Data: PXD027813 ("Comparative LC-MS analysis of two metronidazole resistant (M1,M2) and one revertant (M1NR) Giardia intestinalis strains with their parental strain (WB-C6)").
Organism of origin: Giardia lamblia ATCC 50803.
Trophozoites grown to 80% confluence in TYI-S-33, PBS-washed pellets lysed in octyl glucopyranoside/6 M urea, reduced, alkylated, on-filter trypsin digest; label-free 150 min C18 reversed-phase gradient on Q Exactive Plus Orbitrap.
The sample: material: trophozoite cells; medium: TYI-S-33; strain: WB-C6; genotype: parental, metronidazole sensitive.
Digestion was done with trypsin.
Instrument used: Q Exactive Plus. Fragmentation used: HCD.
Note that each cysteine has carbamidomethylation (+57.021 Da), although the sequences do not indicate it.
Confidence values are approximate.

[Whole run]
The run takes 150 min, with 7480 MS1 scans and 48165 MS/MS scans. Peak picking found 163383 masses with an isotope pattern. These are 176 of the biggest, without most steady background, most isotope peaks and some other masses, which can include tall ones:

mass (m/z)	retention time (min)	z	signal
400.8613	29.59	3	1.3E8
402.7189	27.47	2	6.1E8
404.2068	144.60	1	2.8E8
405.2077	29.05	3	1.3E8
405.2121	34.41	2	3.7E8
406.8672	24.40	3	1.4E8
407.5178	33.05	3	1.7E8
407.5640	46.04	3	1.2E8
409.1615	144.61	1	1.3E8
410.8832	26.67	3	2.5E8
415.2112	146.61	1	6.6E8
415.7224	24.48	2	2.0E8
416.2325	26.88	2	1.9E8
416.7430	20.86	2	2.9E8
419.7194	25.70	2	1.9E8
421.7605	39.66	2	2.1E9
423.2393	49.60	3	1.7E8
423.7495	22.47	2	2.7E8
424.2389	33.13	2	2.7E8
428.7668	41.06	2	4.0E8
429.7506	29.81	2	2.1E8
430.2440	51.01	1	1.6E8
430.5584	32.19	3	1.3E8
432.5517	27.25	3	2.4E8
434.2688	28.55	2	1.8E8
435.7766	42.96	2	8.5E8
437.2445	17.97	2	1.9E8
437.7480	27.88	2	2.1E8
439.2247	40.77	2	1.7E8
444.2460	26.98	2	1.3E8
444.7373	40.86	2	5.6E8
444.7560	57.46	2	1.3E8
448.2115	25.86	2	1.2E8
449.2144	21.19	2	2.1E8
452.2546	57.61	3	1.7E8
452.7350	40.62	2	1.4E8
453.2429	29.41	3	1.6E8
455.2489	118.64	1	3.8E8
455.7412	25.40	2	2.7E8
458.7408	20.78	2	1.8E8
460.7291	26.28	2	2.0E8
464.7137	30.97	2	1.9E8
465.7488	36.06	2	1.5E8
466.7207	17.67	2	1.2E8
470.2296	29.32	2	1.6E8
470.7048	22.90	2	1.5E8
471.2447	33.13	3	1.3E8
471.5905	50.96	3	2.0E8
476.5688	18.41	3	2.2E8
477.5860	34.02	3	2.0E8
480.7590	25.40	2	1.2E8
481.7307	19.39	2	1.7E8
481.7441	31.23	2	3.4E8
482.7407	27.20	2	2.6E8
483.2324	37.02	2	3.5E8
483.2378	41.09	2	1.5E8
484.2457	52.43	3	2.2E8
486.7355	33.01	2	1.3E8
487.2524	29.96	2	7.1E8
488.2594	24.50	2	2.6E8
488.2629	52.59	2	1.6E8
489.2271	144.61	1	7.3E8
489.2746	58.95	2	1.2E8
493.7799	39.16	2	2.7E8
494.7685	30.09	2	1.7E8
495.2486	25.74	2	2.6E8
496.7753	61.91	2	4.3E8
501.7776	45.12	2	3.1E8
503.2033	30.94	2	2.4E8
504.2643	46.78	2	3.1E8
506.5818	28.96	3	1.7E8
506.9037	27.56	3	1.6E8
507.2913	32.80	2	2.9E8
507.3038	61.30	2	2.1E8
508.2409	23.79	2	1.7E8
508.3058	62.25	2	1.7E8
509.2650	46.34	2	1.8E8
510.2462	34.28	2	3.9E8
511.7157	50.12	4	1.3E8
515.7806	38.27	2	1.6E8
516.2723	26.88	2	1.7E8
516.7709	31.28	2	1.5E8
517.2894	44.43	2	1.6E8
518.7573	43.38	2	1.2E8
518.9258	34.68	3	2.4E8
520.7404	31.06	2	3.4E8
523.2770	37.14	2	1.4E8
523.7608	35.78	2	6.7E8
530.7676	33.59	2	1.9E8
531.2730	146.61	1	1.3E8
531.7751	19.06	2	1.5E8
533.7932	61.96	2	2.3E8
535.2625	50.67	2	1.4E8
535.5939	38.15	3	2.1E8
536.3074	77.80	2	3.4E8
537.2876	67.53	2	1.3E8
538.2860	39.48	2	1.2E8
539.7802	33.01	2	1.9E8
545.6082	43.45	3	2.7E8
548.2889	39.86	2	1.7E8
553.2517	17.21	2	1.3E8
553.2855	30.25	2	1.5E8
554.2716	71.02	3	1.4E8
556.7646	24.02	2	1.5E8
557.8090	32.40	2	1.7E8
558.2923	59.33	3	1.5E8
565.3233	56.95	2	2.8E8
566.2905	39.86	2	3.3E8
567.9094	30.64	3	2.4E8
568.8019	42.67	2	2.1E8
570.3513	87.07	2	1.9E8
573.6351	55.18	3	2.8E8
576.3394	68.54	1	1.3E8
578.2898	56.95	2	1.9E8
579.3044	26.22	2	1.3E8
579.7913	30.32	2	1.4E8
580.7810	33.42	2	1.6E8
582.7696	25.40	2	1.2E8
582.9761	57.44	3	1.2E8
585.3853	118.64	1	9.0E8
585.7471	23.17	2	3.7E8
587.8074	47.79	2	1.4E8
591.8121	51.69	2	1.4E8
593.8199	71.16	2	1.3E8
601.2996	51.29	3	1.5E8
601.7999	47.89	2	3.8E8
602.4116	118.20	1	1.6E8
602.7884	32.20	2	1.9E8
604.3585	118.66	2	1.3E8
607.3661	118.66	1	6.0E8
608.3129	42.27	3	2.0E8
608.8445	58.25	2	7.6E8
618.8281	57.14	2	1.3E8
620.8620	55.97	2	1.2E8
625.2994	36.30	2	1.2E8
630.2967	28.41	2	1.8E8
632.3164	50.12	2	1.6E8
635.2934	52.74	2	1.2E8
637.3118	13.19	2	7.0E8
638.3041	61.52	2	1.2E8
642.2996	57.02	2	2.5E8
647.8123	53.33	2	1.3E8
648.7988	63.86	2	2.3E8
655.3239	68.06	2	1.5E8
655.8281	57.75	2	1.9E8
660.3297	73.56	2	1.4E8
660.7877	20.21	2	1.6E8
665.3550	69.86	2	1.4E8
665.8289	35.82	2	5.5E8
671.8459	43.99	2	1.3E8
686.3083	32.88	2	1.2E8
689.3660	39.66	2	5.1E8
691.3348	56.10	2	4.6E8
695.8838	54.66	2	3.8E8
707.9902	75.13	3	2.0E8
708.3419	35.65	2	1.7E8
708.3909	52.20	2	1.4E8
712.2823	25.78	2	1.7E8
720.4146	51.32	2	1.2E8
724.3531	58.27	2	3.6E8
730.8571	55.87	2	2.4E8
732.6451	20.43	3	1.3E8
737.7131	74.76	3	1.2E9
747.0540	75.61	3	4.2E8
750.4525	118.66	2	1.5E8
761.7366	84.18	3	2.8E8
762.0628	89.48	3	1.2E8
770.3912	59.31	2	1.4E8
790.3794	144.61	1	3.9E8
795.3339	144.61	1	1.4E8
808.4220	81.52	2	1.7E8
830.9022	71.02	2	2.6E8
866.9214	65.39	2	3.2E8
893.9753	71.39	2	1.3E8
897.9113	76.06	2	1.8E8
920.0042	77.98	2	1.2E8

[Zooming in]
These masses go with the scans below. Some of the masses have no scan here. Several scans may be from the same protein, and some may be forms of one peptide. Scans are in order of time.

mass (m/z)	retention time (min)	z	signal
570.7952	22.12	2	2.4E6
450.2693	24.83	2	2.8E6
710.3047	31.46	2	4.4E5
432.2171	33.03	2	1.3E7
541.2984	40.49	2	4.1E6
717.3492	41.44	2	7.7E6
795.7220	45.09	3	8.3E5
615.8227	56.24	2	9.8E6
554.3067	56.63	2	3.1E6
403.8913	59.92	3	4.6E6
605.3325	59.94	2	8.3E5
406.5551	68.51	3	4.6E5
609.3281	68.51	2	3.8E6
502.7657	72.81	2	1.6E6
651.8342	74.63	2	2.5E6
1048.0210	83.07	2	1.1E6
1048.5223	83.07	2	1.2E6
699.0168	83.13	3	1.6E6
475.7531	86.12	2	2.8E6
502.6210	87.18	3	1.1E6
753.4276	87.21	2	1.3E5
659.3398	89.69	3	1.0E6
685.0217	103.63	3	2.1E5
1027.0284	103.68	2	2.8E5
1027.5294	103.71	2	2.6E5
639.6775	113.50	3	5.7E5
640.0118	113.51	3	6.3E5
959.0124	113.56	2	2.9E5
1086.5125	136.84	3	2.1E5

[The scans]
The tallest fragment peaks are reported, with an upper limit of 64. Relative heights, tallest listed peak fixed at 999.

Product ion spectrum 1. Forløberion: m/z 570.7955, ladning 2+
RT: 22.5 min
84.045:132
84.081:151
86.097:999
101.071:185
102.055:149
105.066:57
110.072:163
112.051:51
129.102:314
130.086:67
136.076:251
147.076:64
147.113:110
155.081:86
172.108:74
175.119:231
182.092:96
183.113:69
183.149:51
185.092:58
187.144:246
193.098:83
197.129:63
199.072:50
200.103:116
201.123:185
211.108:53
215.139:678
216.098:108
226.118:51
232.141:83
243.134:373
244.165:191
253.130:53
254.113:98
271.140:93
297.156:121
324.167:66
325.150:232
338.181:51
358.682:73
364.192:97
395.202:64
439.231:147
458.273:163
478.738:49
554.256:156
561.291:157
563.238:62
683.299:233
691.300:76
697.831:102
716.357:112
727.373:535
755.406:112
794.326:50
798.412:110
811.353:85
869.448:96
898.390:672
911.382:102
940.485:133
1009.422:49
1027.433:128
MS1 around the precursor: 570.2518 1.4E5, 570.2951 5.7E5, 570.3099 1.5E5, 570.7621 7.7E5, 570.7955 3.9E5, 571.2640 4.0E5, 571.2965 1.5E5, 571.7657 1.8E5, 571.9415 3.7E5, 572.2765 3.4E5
Matched peaks:
mz,ion
175.119,y1 +R
458.273,y4 +SPV
727.373,y7 +PGD
364.192,y7^2
798.412,y8 +A
869.448,y9 +A
940.485,y10 +A
200.103,b2 +QA
271.140,b3 +A
182.092,b2-18
253.130,b3-18
254.113,b3-17
324.167,b4-18
325.150,b4-17
395.202,b5-18
101.071,a1
172.108,a2
561.291,p-18^2
226.118,APG internal
297.156,AAPG internal
84.045,imm Q-17
Best match: QAAAAPGDSPVR via the M+1 peak
Assignment confidence: 0.99
Runners-up: nothing close
Source protein: threonine--tRNA ligase (GL50803_0013998, A8BSG2)

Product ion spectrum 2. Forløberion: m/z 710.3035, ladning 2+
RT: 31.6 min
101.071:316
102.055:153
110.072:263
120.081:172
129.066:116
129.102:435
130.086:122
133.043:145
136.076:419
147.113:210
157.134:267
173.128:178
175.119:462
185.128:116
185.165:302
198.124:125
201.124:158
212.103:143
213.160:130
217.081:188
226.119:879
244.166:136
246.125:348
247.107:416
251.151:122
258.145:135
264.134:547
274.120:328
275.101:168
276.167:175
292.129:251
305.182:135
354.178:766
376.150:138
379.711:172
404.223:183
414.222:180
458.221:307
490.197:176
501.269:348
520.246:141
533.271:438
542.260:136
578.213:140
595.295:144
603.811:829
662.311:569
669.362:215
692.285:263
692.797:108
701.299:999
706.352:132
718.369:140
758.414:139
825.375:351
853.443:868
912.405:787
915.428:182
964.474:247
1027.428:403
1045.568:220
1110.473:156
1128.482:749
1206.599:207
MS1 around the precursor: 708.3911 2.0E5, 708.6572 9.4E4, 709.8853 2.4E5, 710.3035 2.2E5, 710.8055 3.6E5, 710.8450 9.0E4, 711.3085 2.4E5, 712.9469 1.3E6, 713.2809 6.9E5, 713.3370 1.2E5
Matched peaks:
mz,ion
175.119,y1 +R
276.167,y2 +T
404.223,y3 +Q
533.271,y4 +E
662.311,y5 +E
825.375,y6 +Y
912.405,y7 +S
1027.428,y8 +D
1128.482,y9 +T
292.129,b2 +QY
1110.473,y9-18
274.120,b2-18
275.101,b2-17
376.150,b3-17
490.197,b4-18
578.213,b5-17
101.071,a1
264.134,a2
701.299,p-18^2
217.081,TD internal
102.055,imm E
136.076,imm Y
Best match: QYTDSYEEQTR
Assignment confidence: 0.99
Runners-up: nothing close
Source protein: HMG (High mobility group) box-containing protein (GL50803_0017626, A8BW36)

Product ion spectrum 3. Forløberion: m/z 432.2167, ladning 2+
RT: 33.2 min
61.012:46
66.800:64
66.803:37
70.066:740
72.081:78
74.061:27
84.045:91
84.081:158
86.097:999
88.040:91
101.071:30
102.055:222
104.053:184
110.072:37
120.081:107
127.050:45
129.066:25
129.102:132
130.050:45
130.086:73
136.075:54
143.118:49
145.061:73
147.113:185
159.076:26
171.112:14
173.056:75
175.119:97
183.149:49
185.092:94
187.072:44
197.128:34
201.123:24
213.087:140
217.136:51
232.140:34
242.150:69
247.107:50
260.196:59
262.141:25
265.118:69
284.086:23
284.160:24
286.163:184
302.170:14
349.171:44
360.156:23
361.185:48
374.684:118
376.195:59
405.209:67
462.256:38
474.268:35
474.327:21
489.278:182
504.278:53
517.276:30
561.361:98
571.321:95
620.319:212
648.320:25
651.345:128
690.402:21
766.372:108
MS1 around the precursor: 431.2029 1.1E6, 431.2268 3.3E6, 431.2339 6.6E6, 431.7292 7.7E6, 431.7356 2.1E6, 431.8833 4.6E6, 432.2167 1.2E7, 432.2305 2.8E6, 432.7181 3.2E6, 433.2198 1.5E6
Matched peaks:
mz,ion
175.119,y1 +R
405.209,y3 +TE
504.278,y4 +V
651.345,y5 +F
766.372,y6 +D
213.087,b2 +PD
360.156,b3 +F
374.684,y6-18^2
185.092,a2
70.066,imm P
72.081,imm V
74.061,imm T
84.045,imm E-18
88.040,imm D
102.055,imm E
120.081,imm F
Best match: PDFVTER
Assignment confidence: 0.95
Runners-up: nothing close
Source protein: threonine--tRNA ligase (GL50803_0013998, A8BSG2)
Another precursor seems to contribute: AGIMLNSR (2+, m/z 431.23): b2 129.066, b3 242.150, y3 376.195, y4 489.278, y5 620.319

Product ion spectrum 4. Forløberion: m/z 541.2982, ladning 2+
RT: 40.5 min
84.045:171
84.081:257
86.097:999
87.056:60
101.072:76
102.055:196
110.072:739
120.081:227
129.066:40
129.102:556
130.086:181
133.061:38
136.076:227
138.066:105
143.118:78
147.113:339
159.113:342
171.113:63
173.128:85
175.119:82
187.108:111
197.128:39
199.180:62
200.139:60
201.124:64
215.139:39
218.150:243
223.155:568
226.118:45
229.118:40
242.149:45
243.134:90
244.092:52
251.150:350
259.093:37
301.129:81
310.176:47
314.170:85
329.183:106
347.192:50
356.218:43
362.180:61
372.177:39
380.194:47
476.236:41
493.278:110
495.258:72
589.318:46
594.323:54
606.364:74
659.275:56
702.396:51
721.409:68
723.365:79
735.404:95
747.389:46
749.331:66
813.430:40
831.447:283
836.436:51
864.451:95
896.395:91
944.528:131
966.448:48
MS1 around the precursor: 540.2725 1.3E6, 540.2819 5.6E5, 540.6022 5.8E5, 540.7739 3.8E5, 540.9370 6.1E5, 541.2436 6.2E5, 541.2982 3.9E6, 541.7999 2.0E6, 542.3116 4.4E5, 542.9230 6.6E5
Matched peaks:
mz,ion
147.113,y1 +K
218.150,y2 +A
347.192,y3 +E
476.236,y4 +E
589.318,y5 +L
702.396,y6 +L
831.447,y7 +E
944.528,y8 +I
251.150,b2 +HI
380.194,b3 +E
493.278,b4 +L
606.364,b5 +L
735.404,b6 +E
864.451,b7 +E
129.102,y1-18
130.086,y1-17
200.139,y2-18
201.124,y2-17
329.183,y3-18
813.430,y7-18
362.180,b3-18
223.155,a2
215.139,IE-28 internal
243.134,IE internal
259.093,EE internal
356.218,IEL internal
372.177,LEE internal
84.045,imm E-18
84.081,imm K-17
86.097,imm L/I
102.055,imm E
110.072,imm H
Best match: HIELLEEAK
Assignment confidence: 0.99
Runners-up: nothing close
Source protein: threonine--tRNA ligase (GL50803_0013998, A8BSG2)

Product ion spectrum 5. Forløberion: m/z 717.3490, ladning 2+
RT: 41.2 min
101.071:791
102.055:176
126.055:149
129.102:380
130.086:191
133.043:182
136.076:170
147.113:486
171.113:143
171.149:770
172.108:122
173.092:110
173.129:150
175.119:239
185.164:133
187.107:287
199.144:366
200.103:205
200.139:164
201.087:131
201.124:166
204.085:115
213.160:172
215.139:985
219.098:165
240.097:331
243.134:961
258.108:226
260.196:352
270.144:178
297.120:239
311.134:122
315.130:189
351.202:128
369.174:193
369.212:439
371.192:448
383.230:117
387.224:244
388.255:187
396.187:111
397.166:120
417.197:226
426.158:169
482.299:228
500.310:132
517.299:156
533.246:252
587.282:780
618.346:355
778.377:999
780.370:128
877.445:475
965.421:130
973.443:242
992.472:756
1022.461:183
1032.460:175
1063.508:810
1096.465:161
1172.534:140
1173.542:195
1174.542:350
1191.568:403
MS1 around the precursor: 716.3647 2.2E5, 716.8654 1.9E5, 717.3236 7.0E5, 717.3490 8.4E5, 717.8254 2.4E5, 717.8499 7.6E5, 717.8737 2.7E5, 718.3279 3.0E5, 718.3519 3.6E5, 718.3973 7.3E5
Matched peaks:
mz,ion
147.113,y1 +K
260.196,y2 +L
388.255,y3 +Q
517.299,y4 +E
618.346,y5 +T
778.377,y6 +C
877.445,y7 +V
992.472,y8 +D
1063.508,y9 +A
1191.568,y10 +Q
243.134,b2 +IE
371.192,b3 +Q
129.102,y1-18
130.086,y1-17
1174.542,y10-17
587.282,y10-18^2
215.139,a2
172.108,QA-28 internal
200.103,QA internal
240.097,EQ-18 internal
258.108,EQ internal
315.130,QAD internal
101.071,imm Q
102.055,imm E
133.043,imm C(cam)
Best match: IEQADVCTEQLK
Assignment confidence: 0.99
Runners-up: nothing close
Source protein: Vacuolar protein sorting 25 (GL50803_008329, A8BH59)

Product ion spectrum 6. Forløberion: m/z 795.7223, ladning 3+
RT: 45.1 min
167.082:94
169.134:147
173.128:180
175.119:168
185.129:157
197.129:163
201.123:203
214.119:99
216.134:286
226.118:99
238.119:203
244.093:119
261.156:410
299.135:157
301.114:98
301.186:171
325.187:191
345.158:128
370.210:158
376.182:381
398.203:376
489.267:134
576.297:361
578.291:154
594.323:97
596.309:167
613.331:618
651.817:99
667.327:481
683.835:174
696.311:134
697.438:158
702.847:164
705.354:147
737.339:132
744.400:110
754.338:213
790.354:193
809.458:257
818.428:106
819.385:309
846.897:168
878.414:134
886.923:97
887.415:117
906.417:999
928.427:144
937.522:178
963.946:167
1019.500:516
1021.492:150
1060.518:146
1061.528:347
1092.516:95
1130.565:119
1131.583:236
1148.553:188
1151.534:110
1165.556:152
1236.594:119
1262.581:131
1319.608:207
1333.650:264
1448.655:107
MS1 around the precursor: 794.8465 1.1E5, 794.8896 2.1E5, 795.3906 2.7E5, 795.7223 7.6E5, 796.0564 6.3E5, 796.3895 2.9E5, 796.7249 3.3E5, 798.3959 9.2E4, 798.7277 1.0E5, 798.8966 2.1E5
Matched peaks:
mz,ion
261.156,y2 +NK
376.182,y3 +D
489.267,y4 +I
576.297,y5 +S
819.385,y7 +NE
906.417,y8 +S
1019.500,y9 +L
1148.553,y10 +E
1262.581,y11 +N
1319.608,y12 +G
1448.655,y13 +E
886.923,y16^2 +PVQ
216.134,b2 +SK
613.331,b6
809.458,b8 +PV
937.522,b9 +Q
683.835,b13^2
878.414,y16-17^2
596.309,b6-17
169.134,VP-28 internal
173.128,LS-28 internal
197.129,VP internal
201.123,LS internal
214.119,NV internal
244.093,NE internal
299.135,PSN internal
301.114,EGN internal
325.187,PVQ internal
398.203,PSNV internal
594.323,PSNVPV internal
Best match: SKPSNVPVQEGNELSNESIDNK
Assignment confidence: 0.99
Runners-up: nothing close
Source protein: Uncharacterized protein (GL50803_002401, A8BGJ7)

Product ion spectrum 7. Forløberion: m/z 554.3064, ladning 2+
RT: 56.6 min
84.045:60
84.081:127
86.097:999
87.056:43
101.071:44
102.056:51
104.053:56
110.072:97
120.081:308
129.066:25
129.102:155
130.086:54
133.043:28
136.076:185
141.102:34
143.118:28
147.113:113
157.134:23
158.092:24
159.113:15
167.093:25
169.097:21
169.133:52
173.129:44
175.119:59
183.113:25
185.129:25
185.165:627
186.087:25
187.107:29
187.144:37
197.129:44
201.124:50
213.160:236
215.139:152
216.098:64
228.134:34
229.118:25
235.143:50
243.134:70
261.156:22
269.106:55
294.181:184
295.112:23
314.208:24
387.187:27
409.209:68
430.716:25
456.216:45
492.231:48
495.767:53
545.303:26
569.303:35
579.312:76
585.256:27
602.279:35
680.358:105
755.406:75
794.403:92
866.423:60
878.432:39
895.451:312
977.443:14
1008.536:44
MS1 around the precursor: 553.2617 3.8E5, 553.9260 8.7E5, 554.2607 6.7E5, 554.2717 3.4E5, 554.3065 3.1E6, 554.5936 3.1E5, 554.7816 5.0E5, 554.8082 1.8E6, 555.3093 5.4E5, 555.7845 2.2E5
Matched peaks:
mz,ion
147.113,y1 +K
294.181,y2 +F
409.209,y3 +D
579.312,y5 +GL
680.358,y6 +T
794.403,y7 +N
895.451,y8 +T
1008.536,y9 +L
213.160,b2 +VL
314.208,b3 +T
129.102,y1-18
130.086,y1-17
878.432,y8-17
495.767,y9-18^2
185.165,a2
545.303,p-18^2
187.144,LT-28 internal
197.129,LT-18 internal
201.124,LD-28 internal
215.139,LT internal
216.098,TN internal
229.118,LD internal
387.187,TGLD internal
84.081,imm K-17
86.097,imm L/I
87.056,imm N
120.081,imm F
Best match: VLTNTGLDFK
Assignment confidence: 0.99
Runners-up: nothing close
Source protein: threonine--tRNA ligase (GL50803_0013998, A8BSG2)

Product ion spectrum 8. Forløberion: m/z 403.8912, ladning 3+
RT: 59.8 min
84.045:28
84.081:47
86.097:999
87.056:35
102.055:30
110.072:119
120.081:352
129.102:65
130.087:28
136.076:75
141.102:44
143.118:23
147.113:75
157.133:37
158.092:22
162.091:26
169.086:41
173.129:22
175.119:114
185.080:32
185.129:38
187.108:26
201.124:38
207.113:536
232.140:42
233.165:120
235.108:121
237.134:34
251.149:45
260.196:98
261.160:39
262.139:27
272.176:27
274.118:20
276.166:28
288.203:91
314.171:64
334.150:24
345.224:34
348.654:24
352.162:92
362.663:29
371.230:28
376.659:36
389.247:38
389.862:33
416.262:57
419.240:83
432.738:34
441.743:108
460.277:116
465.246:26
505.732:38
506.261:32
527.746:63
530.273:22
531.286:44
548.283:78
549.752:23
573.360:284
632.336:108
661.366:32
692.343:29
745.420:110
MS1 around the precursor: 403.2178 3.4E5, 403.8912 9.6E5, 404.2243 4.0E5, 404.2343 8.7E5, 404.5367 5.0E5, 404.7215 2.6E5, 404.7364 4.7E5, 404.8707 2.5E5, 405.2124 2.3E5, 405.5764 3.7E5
Matched peaks:
mz,ion
175.119,y1 +R
232.140,y2 +G
345.224,y3 +L
416.262,y4 +A
531.286,y5 +D
632.336,y6 +T
745.420,y7 +L
441.743,y8^2 +H
465.246,b4
158.092,y1-17
432.738,y8-18^2
661.366,b6-18
201.124,a2
352.162,DVH internal
86.097,imm L/I
110.072,imm H
Best match: IDVHLTDALGR
Assignment confidence: 0.99
Runners-up: nothing close
Source protein: threonine--tRNA ligase (GL50803_0013998, A8BSG2)

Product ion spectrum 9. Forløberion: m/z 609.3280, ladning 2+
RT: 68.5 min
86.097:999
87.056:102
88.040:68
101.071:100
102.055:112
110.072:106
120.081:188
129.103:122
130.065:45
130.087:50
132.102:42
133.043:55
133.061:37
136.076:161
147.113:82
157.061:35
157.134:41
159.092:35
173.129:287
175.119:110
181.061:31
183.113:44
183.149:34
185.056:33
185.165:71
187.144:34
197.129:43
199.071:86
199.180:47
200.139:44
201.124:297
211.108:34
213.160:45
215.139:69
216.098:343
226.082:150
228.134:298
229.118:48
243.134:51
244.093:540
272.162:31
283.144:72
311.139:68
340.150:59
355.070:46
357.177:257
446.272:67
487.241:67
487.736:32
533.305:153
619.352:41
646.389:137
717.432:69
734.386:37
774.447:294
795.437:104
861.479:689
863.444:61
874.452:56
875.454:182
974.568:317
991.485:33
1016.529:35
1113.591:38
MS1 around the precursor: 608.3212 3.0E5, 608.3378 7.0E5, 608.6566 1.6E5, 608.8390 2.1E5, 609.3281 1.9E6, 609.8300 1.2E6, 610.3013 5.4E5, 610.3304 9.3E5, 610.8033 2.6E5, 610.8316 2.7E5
Matched peaks:
mz,ion
175.119,y1 +R
446.272,y4 +GLT
533.305,y5 +S
646.389,y6 +L
717.432,y7 +A
774.447,y8 +G
861.479,y9 +S
974.568,y10 +L
244.093,b2 +NE
357.177,b3 +L
226.082,b2-18
340.150,b3-17
87.056,a1
216.098,a2
173.129,LS-28 internal
183.113,LS-18 internal
187.144,LT-28 internal
197.129,LT-18 internal
201.124,LS internal
215.139,LT internal
243.134,EL internal
272.162,ALS internal
86.097,imm L/I
102.055,imm E
Best match: NELSGALSGLTR
Assignment confidence: 0.99
Runners-up: nothing close
Source protein: threonine--tRNA ligase (GL50803_0013998, A8BSG2)

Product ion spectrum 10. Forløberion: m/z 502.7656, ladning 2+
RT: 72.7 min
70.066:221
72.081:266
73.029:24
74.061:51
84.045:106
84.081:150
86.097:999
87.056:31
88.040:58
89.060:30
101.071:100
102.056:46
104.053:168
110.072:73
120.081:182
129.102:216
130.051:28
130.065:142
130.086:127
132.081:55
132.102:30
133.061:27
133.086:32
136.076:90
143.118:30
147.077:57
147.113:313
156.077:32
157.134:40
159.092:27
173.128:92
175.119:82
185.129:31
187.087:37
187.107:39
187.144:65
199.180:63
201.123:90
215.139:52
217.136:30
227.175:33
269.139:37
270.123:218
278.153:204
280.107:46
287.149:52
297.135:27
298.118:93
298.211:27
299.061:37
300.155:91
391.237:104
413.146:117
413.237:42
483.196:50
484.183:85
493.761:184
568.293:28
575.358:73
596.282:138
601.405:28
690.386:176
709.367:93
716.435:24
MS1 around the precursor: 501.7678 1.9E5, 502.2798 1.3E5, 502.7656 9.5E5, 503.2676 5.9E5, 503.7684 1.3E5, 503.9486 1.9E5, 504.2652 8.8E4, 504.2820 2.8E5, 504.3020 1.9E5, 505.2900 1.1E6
Matched peaks:
mz,ion
147.113,y1 +K
278.153,y2 +M
391.237,y3 +L
575.358,y5 +AL
690.386,y6 +D
129.102,y1-18
130.086,y1-17
297.135,b2-18
298.118,b2-17
413.146,b3-17
483.196,b4-18
484.183,b4-17
596.282,b5-18
709.367,b6-18
101.071,a1
287.149,a2
493.761,p-18^2
157.134,AL-28 internal
185.129,AL internal
199.180,LL-28 internal
227.175,LL internal
298.211,ALL internal
300.155,DAL internal
413.237,DALL internal
84.045,imm Q-17
84.081,imm K-17
86.097,imm L/I
88.040,imm D
104.053,imm M
159.092,imm W
Best match: QWDALLMK
Assignment confidence: 0.99
Runners-up: nothing close
Source protein: Vacuolar protein sorting 25 (GL50803_008329, A8BH59)

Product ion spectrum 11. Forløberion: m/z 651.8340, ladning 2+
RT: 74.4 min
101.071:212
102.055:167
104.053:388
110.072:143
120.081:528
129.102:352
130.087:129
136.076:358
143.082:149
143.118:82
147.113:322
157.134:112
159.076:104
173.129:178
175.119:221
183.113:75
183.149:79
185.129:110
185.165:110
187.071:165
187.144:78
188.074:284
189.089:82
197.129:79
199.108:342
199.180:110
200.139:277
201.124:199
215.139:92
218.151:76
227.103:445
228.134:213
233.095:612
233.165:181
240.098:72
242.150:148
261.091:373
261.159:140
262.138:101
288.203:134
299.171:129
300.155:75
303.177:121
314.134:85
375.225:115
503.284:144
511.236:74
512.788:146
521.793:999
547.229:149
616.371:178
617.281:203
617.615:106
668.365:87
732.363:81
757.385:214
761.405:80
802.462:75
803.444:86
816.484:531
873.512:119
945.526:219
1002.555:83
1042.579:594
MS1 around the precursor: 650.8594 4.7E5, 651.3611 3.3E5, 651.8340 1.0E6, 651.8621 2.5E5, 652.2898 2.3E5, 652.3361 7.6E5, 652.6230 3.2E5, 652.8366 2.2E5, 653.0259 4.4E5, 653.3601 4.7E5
Matched peaks:
mz,ion
147.113,y1 +K
262.138,y2 +D
375.225,y3 +L
503.284,y4 +Q
616.371,y5 +L
816.484,y7 +SL
945.526,y8 +E
1042.579,y9 +P
521.793,y9^2
261.091,b2 +ME
129.102,y1-18
130.087,y1-17
512.788,y9-18^2
233.095,a2
314.134,PES internal
668.365,PESLLQ internal
101.071,imm Q
102.055,imm E
104.053,imm M
Best match: MEPESLLQLDK
Assignment confidence: 0.99
Runners-up: nothing close
Source protein: threonine--tRNA ligase (GL50803_0013998, A8BSG2)

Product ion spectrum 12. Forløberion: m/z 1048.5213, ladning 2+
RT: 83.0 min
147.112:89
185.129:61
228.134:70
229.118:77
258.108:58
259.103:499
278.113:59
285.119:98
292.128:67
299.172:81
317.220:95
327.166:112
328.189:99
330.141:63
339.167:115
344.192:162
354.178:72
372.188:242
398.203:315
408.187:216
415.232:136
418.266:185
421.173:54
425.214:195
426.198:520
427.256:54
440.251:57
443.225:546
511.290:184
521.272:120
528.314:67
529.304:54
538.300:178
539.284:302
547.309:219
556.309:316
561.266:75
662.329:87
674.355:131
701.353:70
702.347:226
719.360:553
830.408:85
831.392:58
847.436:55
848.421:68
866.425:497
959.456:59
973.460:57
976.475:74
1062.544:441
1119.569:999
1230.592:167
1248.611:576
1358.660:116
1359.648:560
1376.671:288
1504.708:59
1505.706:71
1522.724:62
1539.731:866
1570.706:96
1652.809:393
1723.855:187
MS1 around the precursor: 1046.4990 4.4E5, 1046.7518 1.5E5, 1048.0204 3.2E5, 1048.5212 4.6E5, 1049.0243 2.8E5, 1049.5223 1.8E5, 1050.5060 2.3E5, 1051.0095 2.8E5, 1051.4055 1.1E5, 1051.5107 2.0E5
Matched peaks:
mz,ion
147.112,y1 +K
317.220,y3 +GI
418.266,y4 +T
547.309,y5 +E
662.329,y6 +D
866.425,y8 +FG
1062.544,y10 +PV
1119.569,y11 +G
1248.611,y12 +E
1539.731,y14 +YQ
1652.809,y15 +L
1723.855,y16 +A
259.103,b3 +SGN
372.188,b4 +L
443.225,b5 +A
556.309,b6 +L
847.436,b8 +YQ
976.475,b9 +E
848.421,y8-18
1230.592,y12-18
354.178,b4-18
425.214,b5-18
426.198,b5-17
538.300,b6-18
539.284,b6-17
702.347,b7-17
830.408,b8-17
1359.648,b13-17
344.192,a4
415.232,a5
528.314,a6
185.129,LA internal
228.134,NL internal
258.108,QE internal
292.128,YQ internal
299.172,NLA internal
421.173,YQE internal
Best match: SGNLALYQEGPVFGDETGIK via the M+1 peak
Assignment confidence: 0.99
Runners-up: nothing close
Source protein: Vacuolar protein sorting 25 (GL50803_008329, A8BH59)

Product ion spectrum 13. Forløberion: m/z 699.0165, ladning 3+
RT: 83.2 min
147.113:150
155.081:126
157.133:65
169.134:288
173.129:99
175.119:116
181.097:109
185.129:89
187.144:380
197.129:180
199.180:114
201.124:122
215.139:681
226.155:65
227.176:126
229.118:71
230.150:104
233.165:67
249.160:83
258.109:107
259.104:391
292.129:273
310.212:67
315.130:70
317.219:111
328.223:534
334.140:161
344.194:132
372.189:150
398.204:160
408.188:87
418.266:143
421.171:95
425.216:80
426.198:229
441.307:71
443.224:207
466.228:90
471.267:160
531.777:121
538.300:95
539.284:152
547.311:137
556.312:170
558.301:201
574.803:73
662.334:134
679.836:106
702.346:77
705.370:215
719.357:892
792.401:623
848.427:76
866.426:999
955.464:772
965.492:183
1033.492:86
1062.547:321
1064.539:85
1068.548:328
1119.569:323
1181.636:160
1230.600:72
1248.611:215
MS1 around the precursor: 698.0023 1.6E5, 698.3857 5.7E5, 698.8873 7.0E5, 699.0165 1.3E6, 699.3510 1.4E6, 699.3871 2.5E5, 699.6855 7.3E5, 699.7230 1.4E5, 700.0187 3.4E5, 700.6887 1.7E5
Matched peaks:
mz,ion
147.113,y1 +K
317.219,y3 +GI
418.266,y4 +T
547.311,y5 +E
662.334,y6 +D
719.357,y7 +G
866.426,y8 +F
965.492,y9 +V
1062.547,y10 +P
531.777,y10^2
1119.569,y11 +G
1248.611,y12 +E
259.104,b3 +SGN
372.189,b4 +L
443.224,b5 +A
556.312,b6 +L
1033.492,b10
201.124,y4-17^2
1230.600,y12-18
679.836,y13-18^2
425.216,b5-18
426.198,b5-17
538.300,b6-18
539.284,b6-17
702.346,b7-17
344.194,a4
155.081,GP internal
157.133,LA-28 internal
169.134,PV-28 internal
185.129,LA internal
197.129,PV internal
258.109,QE internal
292.129,YQ internal
315.130,QEG internal
421.171,YQE internal
Best match: SGNLALYQEGPVFGDETGIK
Assignment confidence: 0.99
Runners-up: nothing close
Source protein: Vacuolar protein sorting 25 (GL50803_008329, A8BH59)

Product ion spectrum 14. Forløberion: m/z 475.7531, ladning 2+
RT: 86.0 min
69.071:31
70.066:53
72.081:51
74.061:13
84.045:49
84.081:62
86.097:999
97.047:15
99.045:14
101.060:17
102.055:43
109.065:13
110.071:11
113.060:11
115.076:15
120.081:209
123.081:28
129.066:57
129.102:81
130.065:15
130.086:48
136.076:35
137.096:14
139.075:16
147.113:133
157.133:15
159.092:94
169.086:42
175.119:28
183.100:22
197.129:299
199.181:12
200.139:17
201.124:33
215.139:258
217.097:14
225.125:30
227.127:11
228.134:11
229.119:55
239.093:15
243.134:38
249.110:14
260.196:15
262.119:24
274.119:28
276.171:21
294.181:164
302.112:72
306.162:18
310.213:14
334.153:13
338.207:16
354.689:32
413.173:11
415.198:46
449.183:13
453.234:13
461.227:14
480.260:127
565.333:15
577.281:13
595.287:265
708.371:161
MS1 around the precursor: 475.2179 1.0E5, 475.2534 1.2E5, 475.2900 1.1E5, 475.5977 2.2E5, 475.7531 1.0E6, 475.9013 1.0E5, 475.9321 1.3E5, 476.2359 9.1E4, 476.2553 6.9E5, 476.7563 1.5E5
Matched peaks:
mz,ion
147.113,y1 +K
294.181,y2 +F
480.260,y3 +W
595.287,y4 +D
708.371,y5 +I
354.689,y5^2
243.134,b2 +EI
129.102,y1-18
130.086,y1-17
276.171,y2-18
577.281,y4-18
225.125,b2-18
338.207,b3-18
453.234,b4-18
102.055,a1
215.139,a2
201.124,ID-28 internal
229.119,ID internal
274.119,DW-28 internal
302.112,DW internal
306.162,WF-28 internal
334.153,WF internal
415.198,IDW internal
449.183,DWF internal
84.045,imm E-18
84.081,imm K-17
86.097,imm L/I
120.081,imm F
159.092,imm W
Best match: EIIDWFK
Assignment confidence: 0.99
Runners-up: nothing close
Source protein: Vacuolar protein sorting 25 (GL50803_008329, A8BH59)

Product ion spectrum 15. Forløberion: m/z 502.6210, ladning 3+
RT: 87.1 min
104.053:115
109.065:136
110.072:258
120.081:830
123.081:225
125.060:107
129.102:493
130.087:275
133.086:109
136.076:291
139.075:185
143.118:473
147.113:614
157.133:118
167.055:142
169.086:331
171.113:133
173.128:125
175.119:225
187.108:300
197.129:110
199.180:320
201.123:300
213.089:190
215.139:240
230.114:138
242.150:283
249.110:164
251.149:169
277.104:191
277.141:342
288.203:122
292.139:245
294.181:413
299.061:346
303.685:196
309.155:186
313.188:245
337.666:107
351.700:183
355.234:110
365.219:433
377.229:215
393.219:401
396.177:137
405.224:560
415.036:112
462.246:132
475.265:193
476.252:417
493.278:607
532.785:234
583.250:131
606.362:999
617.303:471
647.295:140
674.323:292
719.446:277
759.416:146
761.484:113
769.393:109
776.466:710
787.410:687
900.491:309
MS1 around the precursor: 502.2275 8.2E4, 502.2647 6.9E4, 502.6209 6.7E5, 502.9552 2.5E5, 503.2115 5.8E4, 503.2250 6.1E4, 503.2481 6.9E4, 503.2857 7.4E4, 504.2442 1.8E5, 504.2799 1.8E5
Matched peaks:
mz,ion
147.113,y1 +K
294.181,y2 +F
365.219,y3 +A
493.278,y4 +Q
606.362,y5 +I
303.685,y5^2
719.446,y6 +L
776.466,y7 +G
292.139,b3 +GPH
405.224,b4 +I
617.303,b6 +PD
309.155,b6^2
787.410,b8 +LG
900.491,b9 +L
129.102,y1-18
130.087,y1-17
475.265,y4-18
476.252,y4-17
769.393,b8-18
377.229,a4
759.416,a8
143.118,LG-28 internal
171.113,LG internal
213.089,PD internal
242.150,IQ internal
251.149,HI internal
313.188,IQA internal
355.234,LIQ internal
110.072,imm H
120.081,imm F
Best match: GPHIPDLGLIQAFK
Assignment confidence: 0.99
Runners-up: nothing close
Source protein: threonine--tRNA ligase (GL50803_0013998, A8BSG2)

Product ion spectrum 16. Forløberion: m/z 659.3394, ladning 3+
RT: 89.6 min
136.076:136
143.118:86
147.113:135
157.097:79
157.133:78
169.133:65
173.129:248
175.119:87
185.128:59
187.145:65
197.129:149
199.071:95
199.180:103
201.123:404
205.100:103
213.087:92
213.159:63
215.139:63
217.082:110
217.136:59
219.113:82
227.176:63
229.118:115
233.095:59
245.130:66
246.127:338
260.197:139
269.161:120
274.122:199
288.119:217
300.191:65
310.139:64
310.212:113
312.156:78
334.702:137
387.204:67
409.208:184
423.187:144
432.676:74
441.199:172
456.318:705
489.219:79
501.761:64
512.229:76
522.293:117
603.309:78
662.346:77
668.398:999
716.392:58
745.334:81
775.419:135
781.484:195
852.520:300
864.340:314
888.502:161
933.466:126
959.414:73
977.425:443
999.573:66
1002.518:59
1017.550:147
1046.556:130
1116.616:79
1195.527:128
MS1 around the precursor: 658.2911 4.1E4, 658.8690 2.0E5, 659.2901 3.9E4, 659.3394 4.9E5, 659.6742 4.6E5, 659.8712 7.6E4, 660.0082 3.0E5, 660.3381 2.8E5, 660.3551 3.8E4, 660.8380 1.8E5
Matched peaks:
mz,ion
147.113,y1 +K
260.197,y2 +L
456.318,y4 +PV
668.398,y6 +PD
334.702,y6^2
781.484,y7 +L
852.520,y8 +A
233.095,b2 +TM
864.340,b8
432.676,b8^2
977.425,b9 +L
489.219,b9^2
1195.527,b11 +FA
959.414,b9-18
205.100,a2
157.133,AL-28 internal
169.133,PV-28 internal
185.128,AL internal
197.129,PV internal
201.123,DL-28 internal
213.087,PD internal
213.159,VL internal
219.113,FA internal
229.118,DL internal
310.139,PDP internal
310.212,PVL internal
312.156,DPV internal
409.208,PDPV internal
522.293,PDPVL internal
Best match: TMDKDASDLFALPDPVLK
Assignment confidence: 0.99
Runners-up: nothing close
Source protein: Vacuolar protein sorting 25 (GL50803_008329, A8BH59)

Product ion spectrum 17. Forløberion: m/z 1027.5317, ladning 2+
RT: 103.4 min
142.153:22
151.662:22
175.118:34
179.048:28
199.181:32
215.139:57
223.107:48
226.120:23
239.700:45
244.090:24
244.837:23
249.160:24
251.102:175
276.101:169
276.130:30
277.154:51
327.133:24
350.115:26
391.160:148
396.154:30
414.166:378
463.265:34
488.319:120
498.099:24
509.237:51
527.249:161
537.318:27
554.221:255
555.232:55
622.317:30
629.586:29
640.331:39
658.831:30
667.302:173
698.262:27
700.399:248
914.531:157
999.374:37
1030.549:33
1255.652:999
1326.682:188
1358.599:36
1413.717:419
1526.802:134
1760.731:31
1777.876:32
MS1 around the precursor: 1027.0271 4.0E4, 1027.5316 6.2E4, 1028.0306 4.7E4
Matched peaks:
mz,ion
175.118,y1 +R
488.319,y4 +SLL
700.399,y6 +PD
914.531,y8 +TI
1255.652,y11 +PED
1326.682,y12 +A
1413.717,y13 +S
1526.802,y14 +L
251.102,b2 +SY
414.166,b3 +Y
527.249,b4 +L
640.331,b5 +L
396.154,b3-18
509.237,b4-18
622.317,b5-18
223.107,a2
215.139,TI internal
249.160,YL-28 internal
277.154,YL internal
327.133,YY internal
Best match: SYYLLSAPEDTIPDSLLR via the M+1 peak
Assignment confidence: 0.90
Runners-up: SYYLLSAPEDTIPDSLIR via the M+1 peak, probability 0.05
I/L variants: identical fragment masses.
Source protein: Vacuolar protein sorting 25 (GL50803_008329, A8BH59)

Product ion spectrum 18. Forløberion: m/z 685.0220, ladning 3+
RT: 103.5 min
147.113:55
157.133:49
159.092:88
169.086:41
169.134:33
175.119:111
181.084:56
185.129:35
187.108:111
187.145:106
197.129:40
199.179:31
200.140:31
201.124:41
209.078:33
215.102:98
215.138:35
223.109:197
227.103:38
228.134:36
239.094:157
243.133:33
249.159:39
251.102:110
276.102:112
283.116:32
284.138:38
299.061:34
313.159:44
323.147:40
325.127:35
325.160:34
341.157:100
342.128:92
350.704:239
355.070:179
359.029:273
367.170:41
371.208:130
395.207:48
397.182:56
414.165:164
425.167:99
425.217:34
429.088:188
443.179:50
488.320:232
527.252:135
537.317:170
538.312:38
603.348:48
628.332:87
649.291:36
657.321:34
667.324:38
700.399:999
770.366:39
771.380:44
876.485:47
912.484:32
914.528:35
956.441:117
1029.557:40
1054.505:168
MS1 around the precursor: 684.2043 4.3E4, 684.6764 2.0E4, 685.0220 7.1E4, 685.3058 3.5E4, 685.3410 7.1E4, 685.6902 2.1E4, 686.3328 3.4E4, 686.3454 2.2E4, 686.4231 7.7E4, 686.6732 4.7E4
Matched peaks:
mz,ion
175.119,y1 +R
488.320,y4 +SLL
603.348,y5 +D
700.399,y6 +P
350.704,y6^2
914.528,y8 +TI
1029.557,y9 +D
628.332,y11^2 +PE
251.102,b2 +SY
414.165,b3 +Y
527.252,b4 +L
223.109,a2
342.128,PED internal
443.179,PEDT internal
Best match: SYYLLSAPEDTIPDSLLR
Assignment confidence: 0.50
Runners-up: SYYLLSAPEDTIPDSLIR, probability 0.50
I/L variants: identical fragment masses.
Source protein: Vacuolar protein sorting 25 (GL50803_008329, A8BH59)

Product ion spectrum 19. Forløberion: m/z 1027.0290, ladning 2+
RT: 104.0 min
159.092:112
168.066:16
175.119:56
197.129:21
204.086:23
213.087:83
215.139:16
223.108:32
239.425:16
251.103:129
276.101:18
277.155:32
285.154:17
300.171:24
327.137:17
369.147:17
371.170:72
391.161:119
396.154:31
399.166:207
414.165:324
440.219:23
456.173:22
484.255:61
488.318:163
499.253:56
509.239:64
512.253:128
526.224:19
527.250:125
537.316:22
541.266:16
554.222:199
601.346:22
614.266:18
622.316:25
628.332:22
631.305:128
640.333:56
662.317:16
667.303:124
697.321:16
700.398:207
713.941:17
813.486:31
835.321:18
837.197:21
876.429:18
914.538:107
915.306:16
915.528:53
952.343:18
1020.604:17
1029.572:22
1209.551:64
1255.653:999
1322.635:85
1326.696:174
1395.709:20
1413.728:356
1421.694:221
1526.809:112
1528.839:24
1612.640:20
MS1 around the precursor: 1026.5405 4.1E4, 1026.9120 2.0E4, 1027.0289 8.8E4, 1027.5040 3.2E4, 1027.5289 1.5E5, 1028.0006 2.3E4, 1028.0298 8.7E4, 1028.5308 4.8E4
Matched peaks:
mz,ion
175.119,y1 +R
488.318,y4 +SLL
700.398,y6 +PD
813.486,y7 +I
914.538,y8 +T
1029.572,y9 +D
1255.653,y11 +PE
628.332,y11^2
1326.696,y12 +A
1413.728,y13 +S
1526.809,y14 +L
251.103,b2 +SY
414.165,b3 +Y
527.250,b4 +L
640.333,b5 +L
1395.709,y13-18
396.154,b3-18
509.239,b4-18
622.316,b5-18
223.108,a2
499.253,a4
197.129,TI-18 internal
213.087,PD internal
215.139,TI internal
277.155,YL internal
327.137,YY internal
440.219,YYL internal
Best match: SYYLLSAPEDTIPDSLLR
Assignment confidence: 0.50
Runners-up: SYYLLSAPEDTIPDSLIR, probability 0.50
I/L variants: identical fragment masses.
Source protein: Vacuolar protein sorting 25 (GL50803_008329, A8BH59)

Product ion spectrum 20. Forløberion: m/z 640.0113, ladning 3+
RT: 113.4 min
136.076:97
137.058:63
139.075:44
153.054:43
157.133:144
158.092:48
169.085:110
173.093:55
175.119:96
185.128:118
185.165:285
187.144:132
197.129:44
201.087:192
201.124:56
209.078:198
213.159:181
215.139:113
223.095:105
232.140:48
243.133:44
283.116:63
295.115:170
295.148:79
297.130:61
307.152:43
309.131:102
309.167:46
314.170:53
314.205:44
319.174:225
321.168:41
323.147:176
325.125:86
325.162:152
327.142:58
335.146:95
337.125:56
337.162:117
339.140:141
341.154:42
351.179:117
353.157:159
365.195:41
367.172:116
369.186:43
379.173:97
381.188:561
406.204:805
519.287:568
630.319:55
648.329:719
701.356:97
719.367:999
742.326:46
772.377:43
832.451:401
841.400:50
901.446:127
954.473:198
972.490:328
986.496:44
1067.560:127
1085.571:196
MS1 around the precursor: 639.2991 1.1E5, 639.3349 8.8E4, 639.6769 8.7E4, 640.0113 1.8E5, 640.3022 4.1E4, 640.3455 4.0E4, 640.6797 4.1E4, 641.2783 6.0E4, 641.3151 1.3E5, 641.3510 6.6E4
Matched peaks:
mz,ion
175.119,y1 +R
232.140,y2 +G
319.174,y3 +S
406.204,y4 +S
519.287,y5 +L
648.329,y6 +E
719.367,y7 +A
832.451,y8 +L
213.159,b2 +VL
314.205,b3 +T
901.446,b8
972.490,b9 +A
1085.571,b10 +L
158.092,y1-17
630.319,y6-18
701.356,y7-18
351.179,y7-18^2
954.473,b9-18
1067.560,b10-18
185.165,a2
157.133,AL-28 internal
173.093,AE-28 internal
185.128,AL internal
187.144,LT-28 internal
197.129,LT-18 internal
201.087,AE internal
201.124,LS internal
215.139,LT internal
243.133,LE internal
314.170,LAE internal
Best match: VLTLEETDALLAELSSGR via the M+1 peak
Assignment confidence: 0.99
Runners-up: nothing close
Source protein: threonine--tRNA ligase (GL50803_0013998, A8BSG2)

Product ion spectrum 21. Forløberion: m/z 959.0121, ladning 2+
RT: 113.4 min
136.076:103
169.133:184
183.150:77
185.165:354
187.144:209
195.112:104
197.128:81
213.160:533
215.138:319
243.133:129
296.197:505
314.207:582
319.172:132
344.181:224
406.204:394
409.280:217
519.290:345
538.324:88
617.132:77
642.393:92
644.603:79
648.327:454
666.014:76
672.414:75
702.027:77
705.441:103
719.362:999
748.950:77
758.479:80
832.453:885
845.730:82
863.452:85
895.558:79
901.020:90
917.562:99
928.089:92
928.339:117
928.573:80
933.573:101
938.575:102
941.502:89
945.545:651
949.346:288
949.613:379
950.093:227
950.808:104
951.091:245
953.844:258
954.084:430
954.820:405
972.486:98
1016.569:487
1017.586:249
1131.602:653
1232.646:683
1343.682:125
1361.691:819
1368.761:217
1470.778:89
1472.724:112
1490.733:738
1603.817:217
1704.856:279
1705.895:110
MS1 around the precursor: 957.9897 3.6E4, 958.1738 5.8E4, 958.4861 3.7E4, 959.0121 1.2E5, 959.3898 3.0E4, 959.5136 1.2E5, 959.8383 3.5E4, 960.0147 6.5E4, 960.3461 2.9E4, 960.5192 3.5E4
Matched peaks:
mz,ion
319.172,y3 +SGR
406.204,y4 +S
519.290,y5 +L
648.327,y6 +E
719.362,y7 +A
832.453,y8 +L
945.545,y9 +L
1016.569,y10 +A
1131.602,y11 +D
1232.646,y12 +T
1361.691,y13 +E
1490.733,y14 +E
1603.817,y15 +L
1704.856,y16 +T
213.160,b2 +VL
314.207,b3 +T
972.486,b9
1343.682,y13-18
1472.724,y14-18
296.197,b3-18
409.280,b4-18
538.324,b5-18
185.165,a2
187.144,LT-28 internal
197.128,LT-18 internal
215.138,LT internal
243.133,LE internal
344.181,TLE internal
Best match: VLTLEETDALLAELSSGR
Assignment confidence: 0.99
Runners-up: nothing close
Source protein: threonine--tRNA ligase (GL50803_0013998, A8BSG2)

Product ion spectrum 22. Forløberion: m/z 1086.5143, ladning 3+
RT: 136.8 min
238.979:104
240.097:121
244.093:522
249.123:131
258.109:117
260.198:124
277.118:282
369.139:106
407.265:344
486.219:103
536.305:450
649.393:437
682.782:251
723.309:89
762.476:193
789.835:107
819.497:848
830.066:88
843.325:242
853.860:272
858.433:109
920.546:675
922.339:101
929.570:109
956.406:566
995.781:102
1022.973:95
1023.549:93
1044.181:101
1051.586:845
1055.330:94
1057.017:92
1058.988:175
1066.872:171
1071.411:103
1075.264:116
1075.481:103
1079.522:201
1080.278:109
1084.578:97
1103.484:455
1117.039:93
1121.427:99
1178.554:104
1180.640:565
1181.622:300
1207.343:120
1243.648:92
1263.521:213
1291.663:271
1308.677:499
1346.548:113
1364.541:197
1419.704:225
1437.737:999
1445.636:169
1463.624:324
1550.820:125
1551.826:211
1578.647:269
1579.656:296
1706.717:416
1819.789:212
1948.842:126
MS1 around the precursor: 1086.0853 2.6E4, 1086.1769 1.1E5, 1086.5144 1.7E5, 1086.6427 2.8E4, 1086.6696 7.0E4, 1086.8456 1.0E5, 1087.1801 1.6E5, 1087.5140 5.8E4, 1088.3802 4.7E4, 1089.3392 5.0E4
Matched peaks:
mz,ion
260.198,y2 +IK
407.265,y3 +F
536.305,y4 +E
649.393,y5 +I
762.476,y6 +L
819.497,y7 +G
920.546,y8 +T
1051.586,y9 +M
1180.640,y10 +E
1308.677,y11 +Q
1437.737,y12 +E
1550.820,y13 +I
277.118,b2 +FE
843.325,b7
956.406,b8 +I
1103.484,b9 +F
1263.521,b10 +C
1364.541,b11 +T
682.782,b11^2
1463.624,b12 +V
1578.647,b13 +D
789.835,b13^2
1706.717,b14 +Q
853.860,b14^2
1819.789,b15 +I
1948.842,b16 +E
1291.663,y11-17
1419.704,y12-18
1346.548,b11-18
1445.636,b12-18
723.309,b12-18^2
249.123,a2
1075.481,a9
240.097,EQ-18 internal
244.093,QD internal
258.109,EQ internal
486.219,DQIE internal
1551.826,y13+i
1579.656,b13+i
Best match: FEQDDAHIFCTVDQIEQEMTGLIEFIK via the M+1 peak
Assignment confidence: 0.99
Runners-up: nothing close
Source protein: threonine--tRNA ligase (GL50803_0013998, A8BSG2)

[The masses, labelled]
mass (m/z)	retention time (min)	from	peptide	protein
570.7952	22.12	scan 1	QAAAAPGDSPVR via the M+1 peak	threonine--tRNA ligase (A8BSG2)
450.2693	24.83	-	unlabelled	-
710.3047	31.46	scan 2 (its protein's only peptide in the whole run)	QYTDSYEEQTR	HMG (High mobility group) box-containing protein (A8BW36) (rests on one peptide)
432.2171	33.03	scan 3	PDFVTER	threonine--tRNA ligase (A8BSG2)
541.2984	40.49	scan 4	HIELLEEAK	threonine--tRNA ligase (A8BSG2)
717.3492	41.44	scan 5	IEQADVCTEQLK	Vacuolar protein sorting 25 (A8BH59)
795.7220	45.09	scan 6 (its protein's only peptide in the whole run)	SKPSNVPVQEGNELSNESIDNK	Uncharacterized protein (A8BGJ7) (rests on one peptide)
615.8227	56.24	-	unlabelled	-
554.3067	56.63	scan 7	VLTNTGLDFK	threonine--tRNA ligase (A8BSG2)
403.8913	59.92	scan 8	IDVHLTDALGR	threonine--tRNA ligase (A8BSG2)
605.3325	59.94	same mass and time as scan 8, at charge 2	IDVHLTDALGR	threonine--tRNA ligase (A8BSG2)
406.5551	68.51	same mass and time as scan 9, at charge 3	NELSGALSGLTR	threonine--tRNA ligase (A8BSG2)
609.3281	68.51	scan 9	NELSGALSGLTR	threonine--tRNA ligase (A8BSG2)
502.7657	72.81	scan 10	QWDALLMK	Vacuolar protein sorting 25 (A8BH59)
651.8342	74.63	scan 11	MEPESLLQLDK	threonine--tRNA ligase (A8BSG2)
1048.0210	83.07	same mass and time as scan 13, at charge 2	SGNLALYQEGPVFGDETGIK	Vacuolar protein sorting 25 (A8BH59)
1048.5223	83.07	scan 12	SGNLALYQEGPVFGDETGIK via the M+1 peak	Vacuolar protein sorting 25 (A8BH59)
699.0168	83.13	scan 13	SGNLALYQEGPVFGDETGIK	Vacuolar protein sorting 25 (A8BH59)
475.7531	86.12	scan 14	EIIDWFK	Vacuolar protein sorting 25 (A8BH59)
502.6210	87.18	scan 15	GPHIPDLGLIQAFK	threonine--tRNA ligase (A8BSG2)
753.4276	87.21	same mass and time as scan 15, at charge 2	GPHIPDLGLIQAFK	threonine--tRNA ligase (A8BSG2)
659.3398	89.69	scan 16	TMDKDASDLFALPDPVLK	Vacuolar protein sorting 25 (A8BH59)
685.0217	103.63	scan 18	SYYLLSAPEDTIPDSLLR (I or L uncertain)	Vacuolar protein sorting 25 (A8BH59)
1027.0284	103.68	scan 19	SYYLLSAPEDTIPDSLLR (I or L uncertain)	Vacuolar protein sorting 25 (A8BH59)
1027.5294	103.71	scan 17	SYYLLSAPEDTIPDSLLR via the M+1 peak	Vacuolar protein sorting 25 (A8BH59)
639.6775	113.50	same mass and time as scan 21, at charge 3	VLTLEETDALLAELSSGR	threonine--tRNA ligase (A8BSG2)
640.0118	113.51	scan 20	VLTLEETDALLAELSSGR via the M+1 peak	threonine--tRNA ligase (A8BSG2)
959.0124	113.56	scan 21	VLTLEETDALLAELSSGR	threonine--tRNA ligase (A8BSG2)
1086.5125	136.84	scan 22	FEQDDAHIFCTVDQIEQEMTGLIEFIK via the M+1 peak	threonine--tRNA ligase (A8BSG2)

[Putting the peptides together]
- Scans 1, 3, 4, 7, 8, 9, 11, 15, 20, 21 and 22: 10 peptides of threonine--tRNA ligase (GL50803_0013998, A8BSG2). These scans cover residues 2-8, 142-152, 160-171, 221-234, 269-277, 404-415, 419-445, 483-492, 505-515 and 675-692 of its 695 residues.
- Scans 5, 10, 12, 13, 14, 16, 17, 18 and 19: 6 peptides of Vacuolar protein sorting 25 (GL50803_008329, A8BH59). These scans cover residues 25-44, 81-87, 98-115, 136-153 and 162-181 of its 185 residues.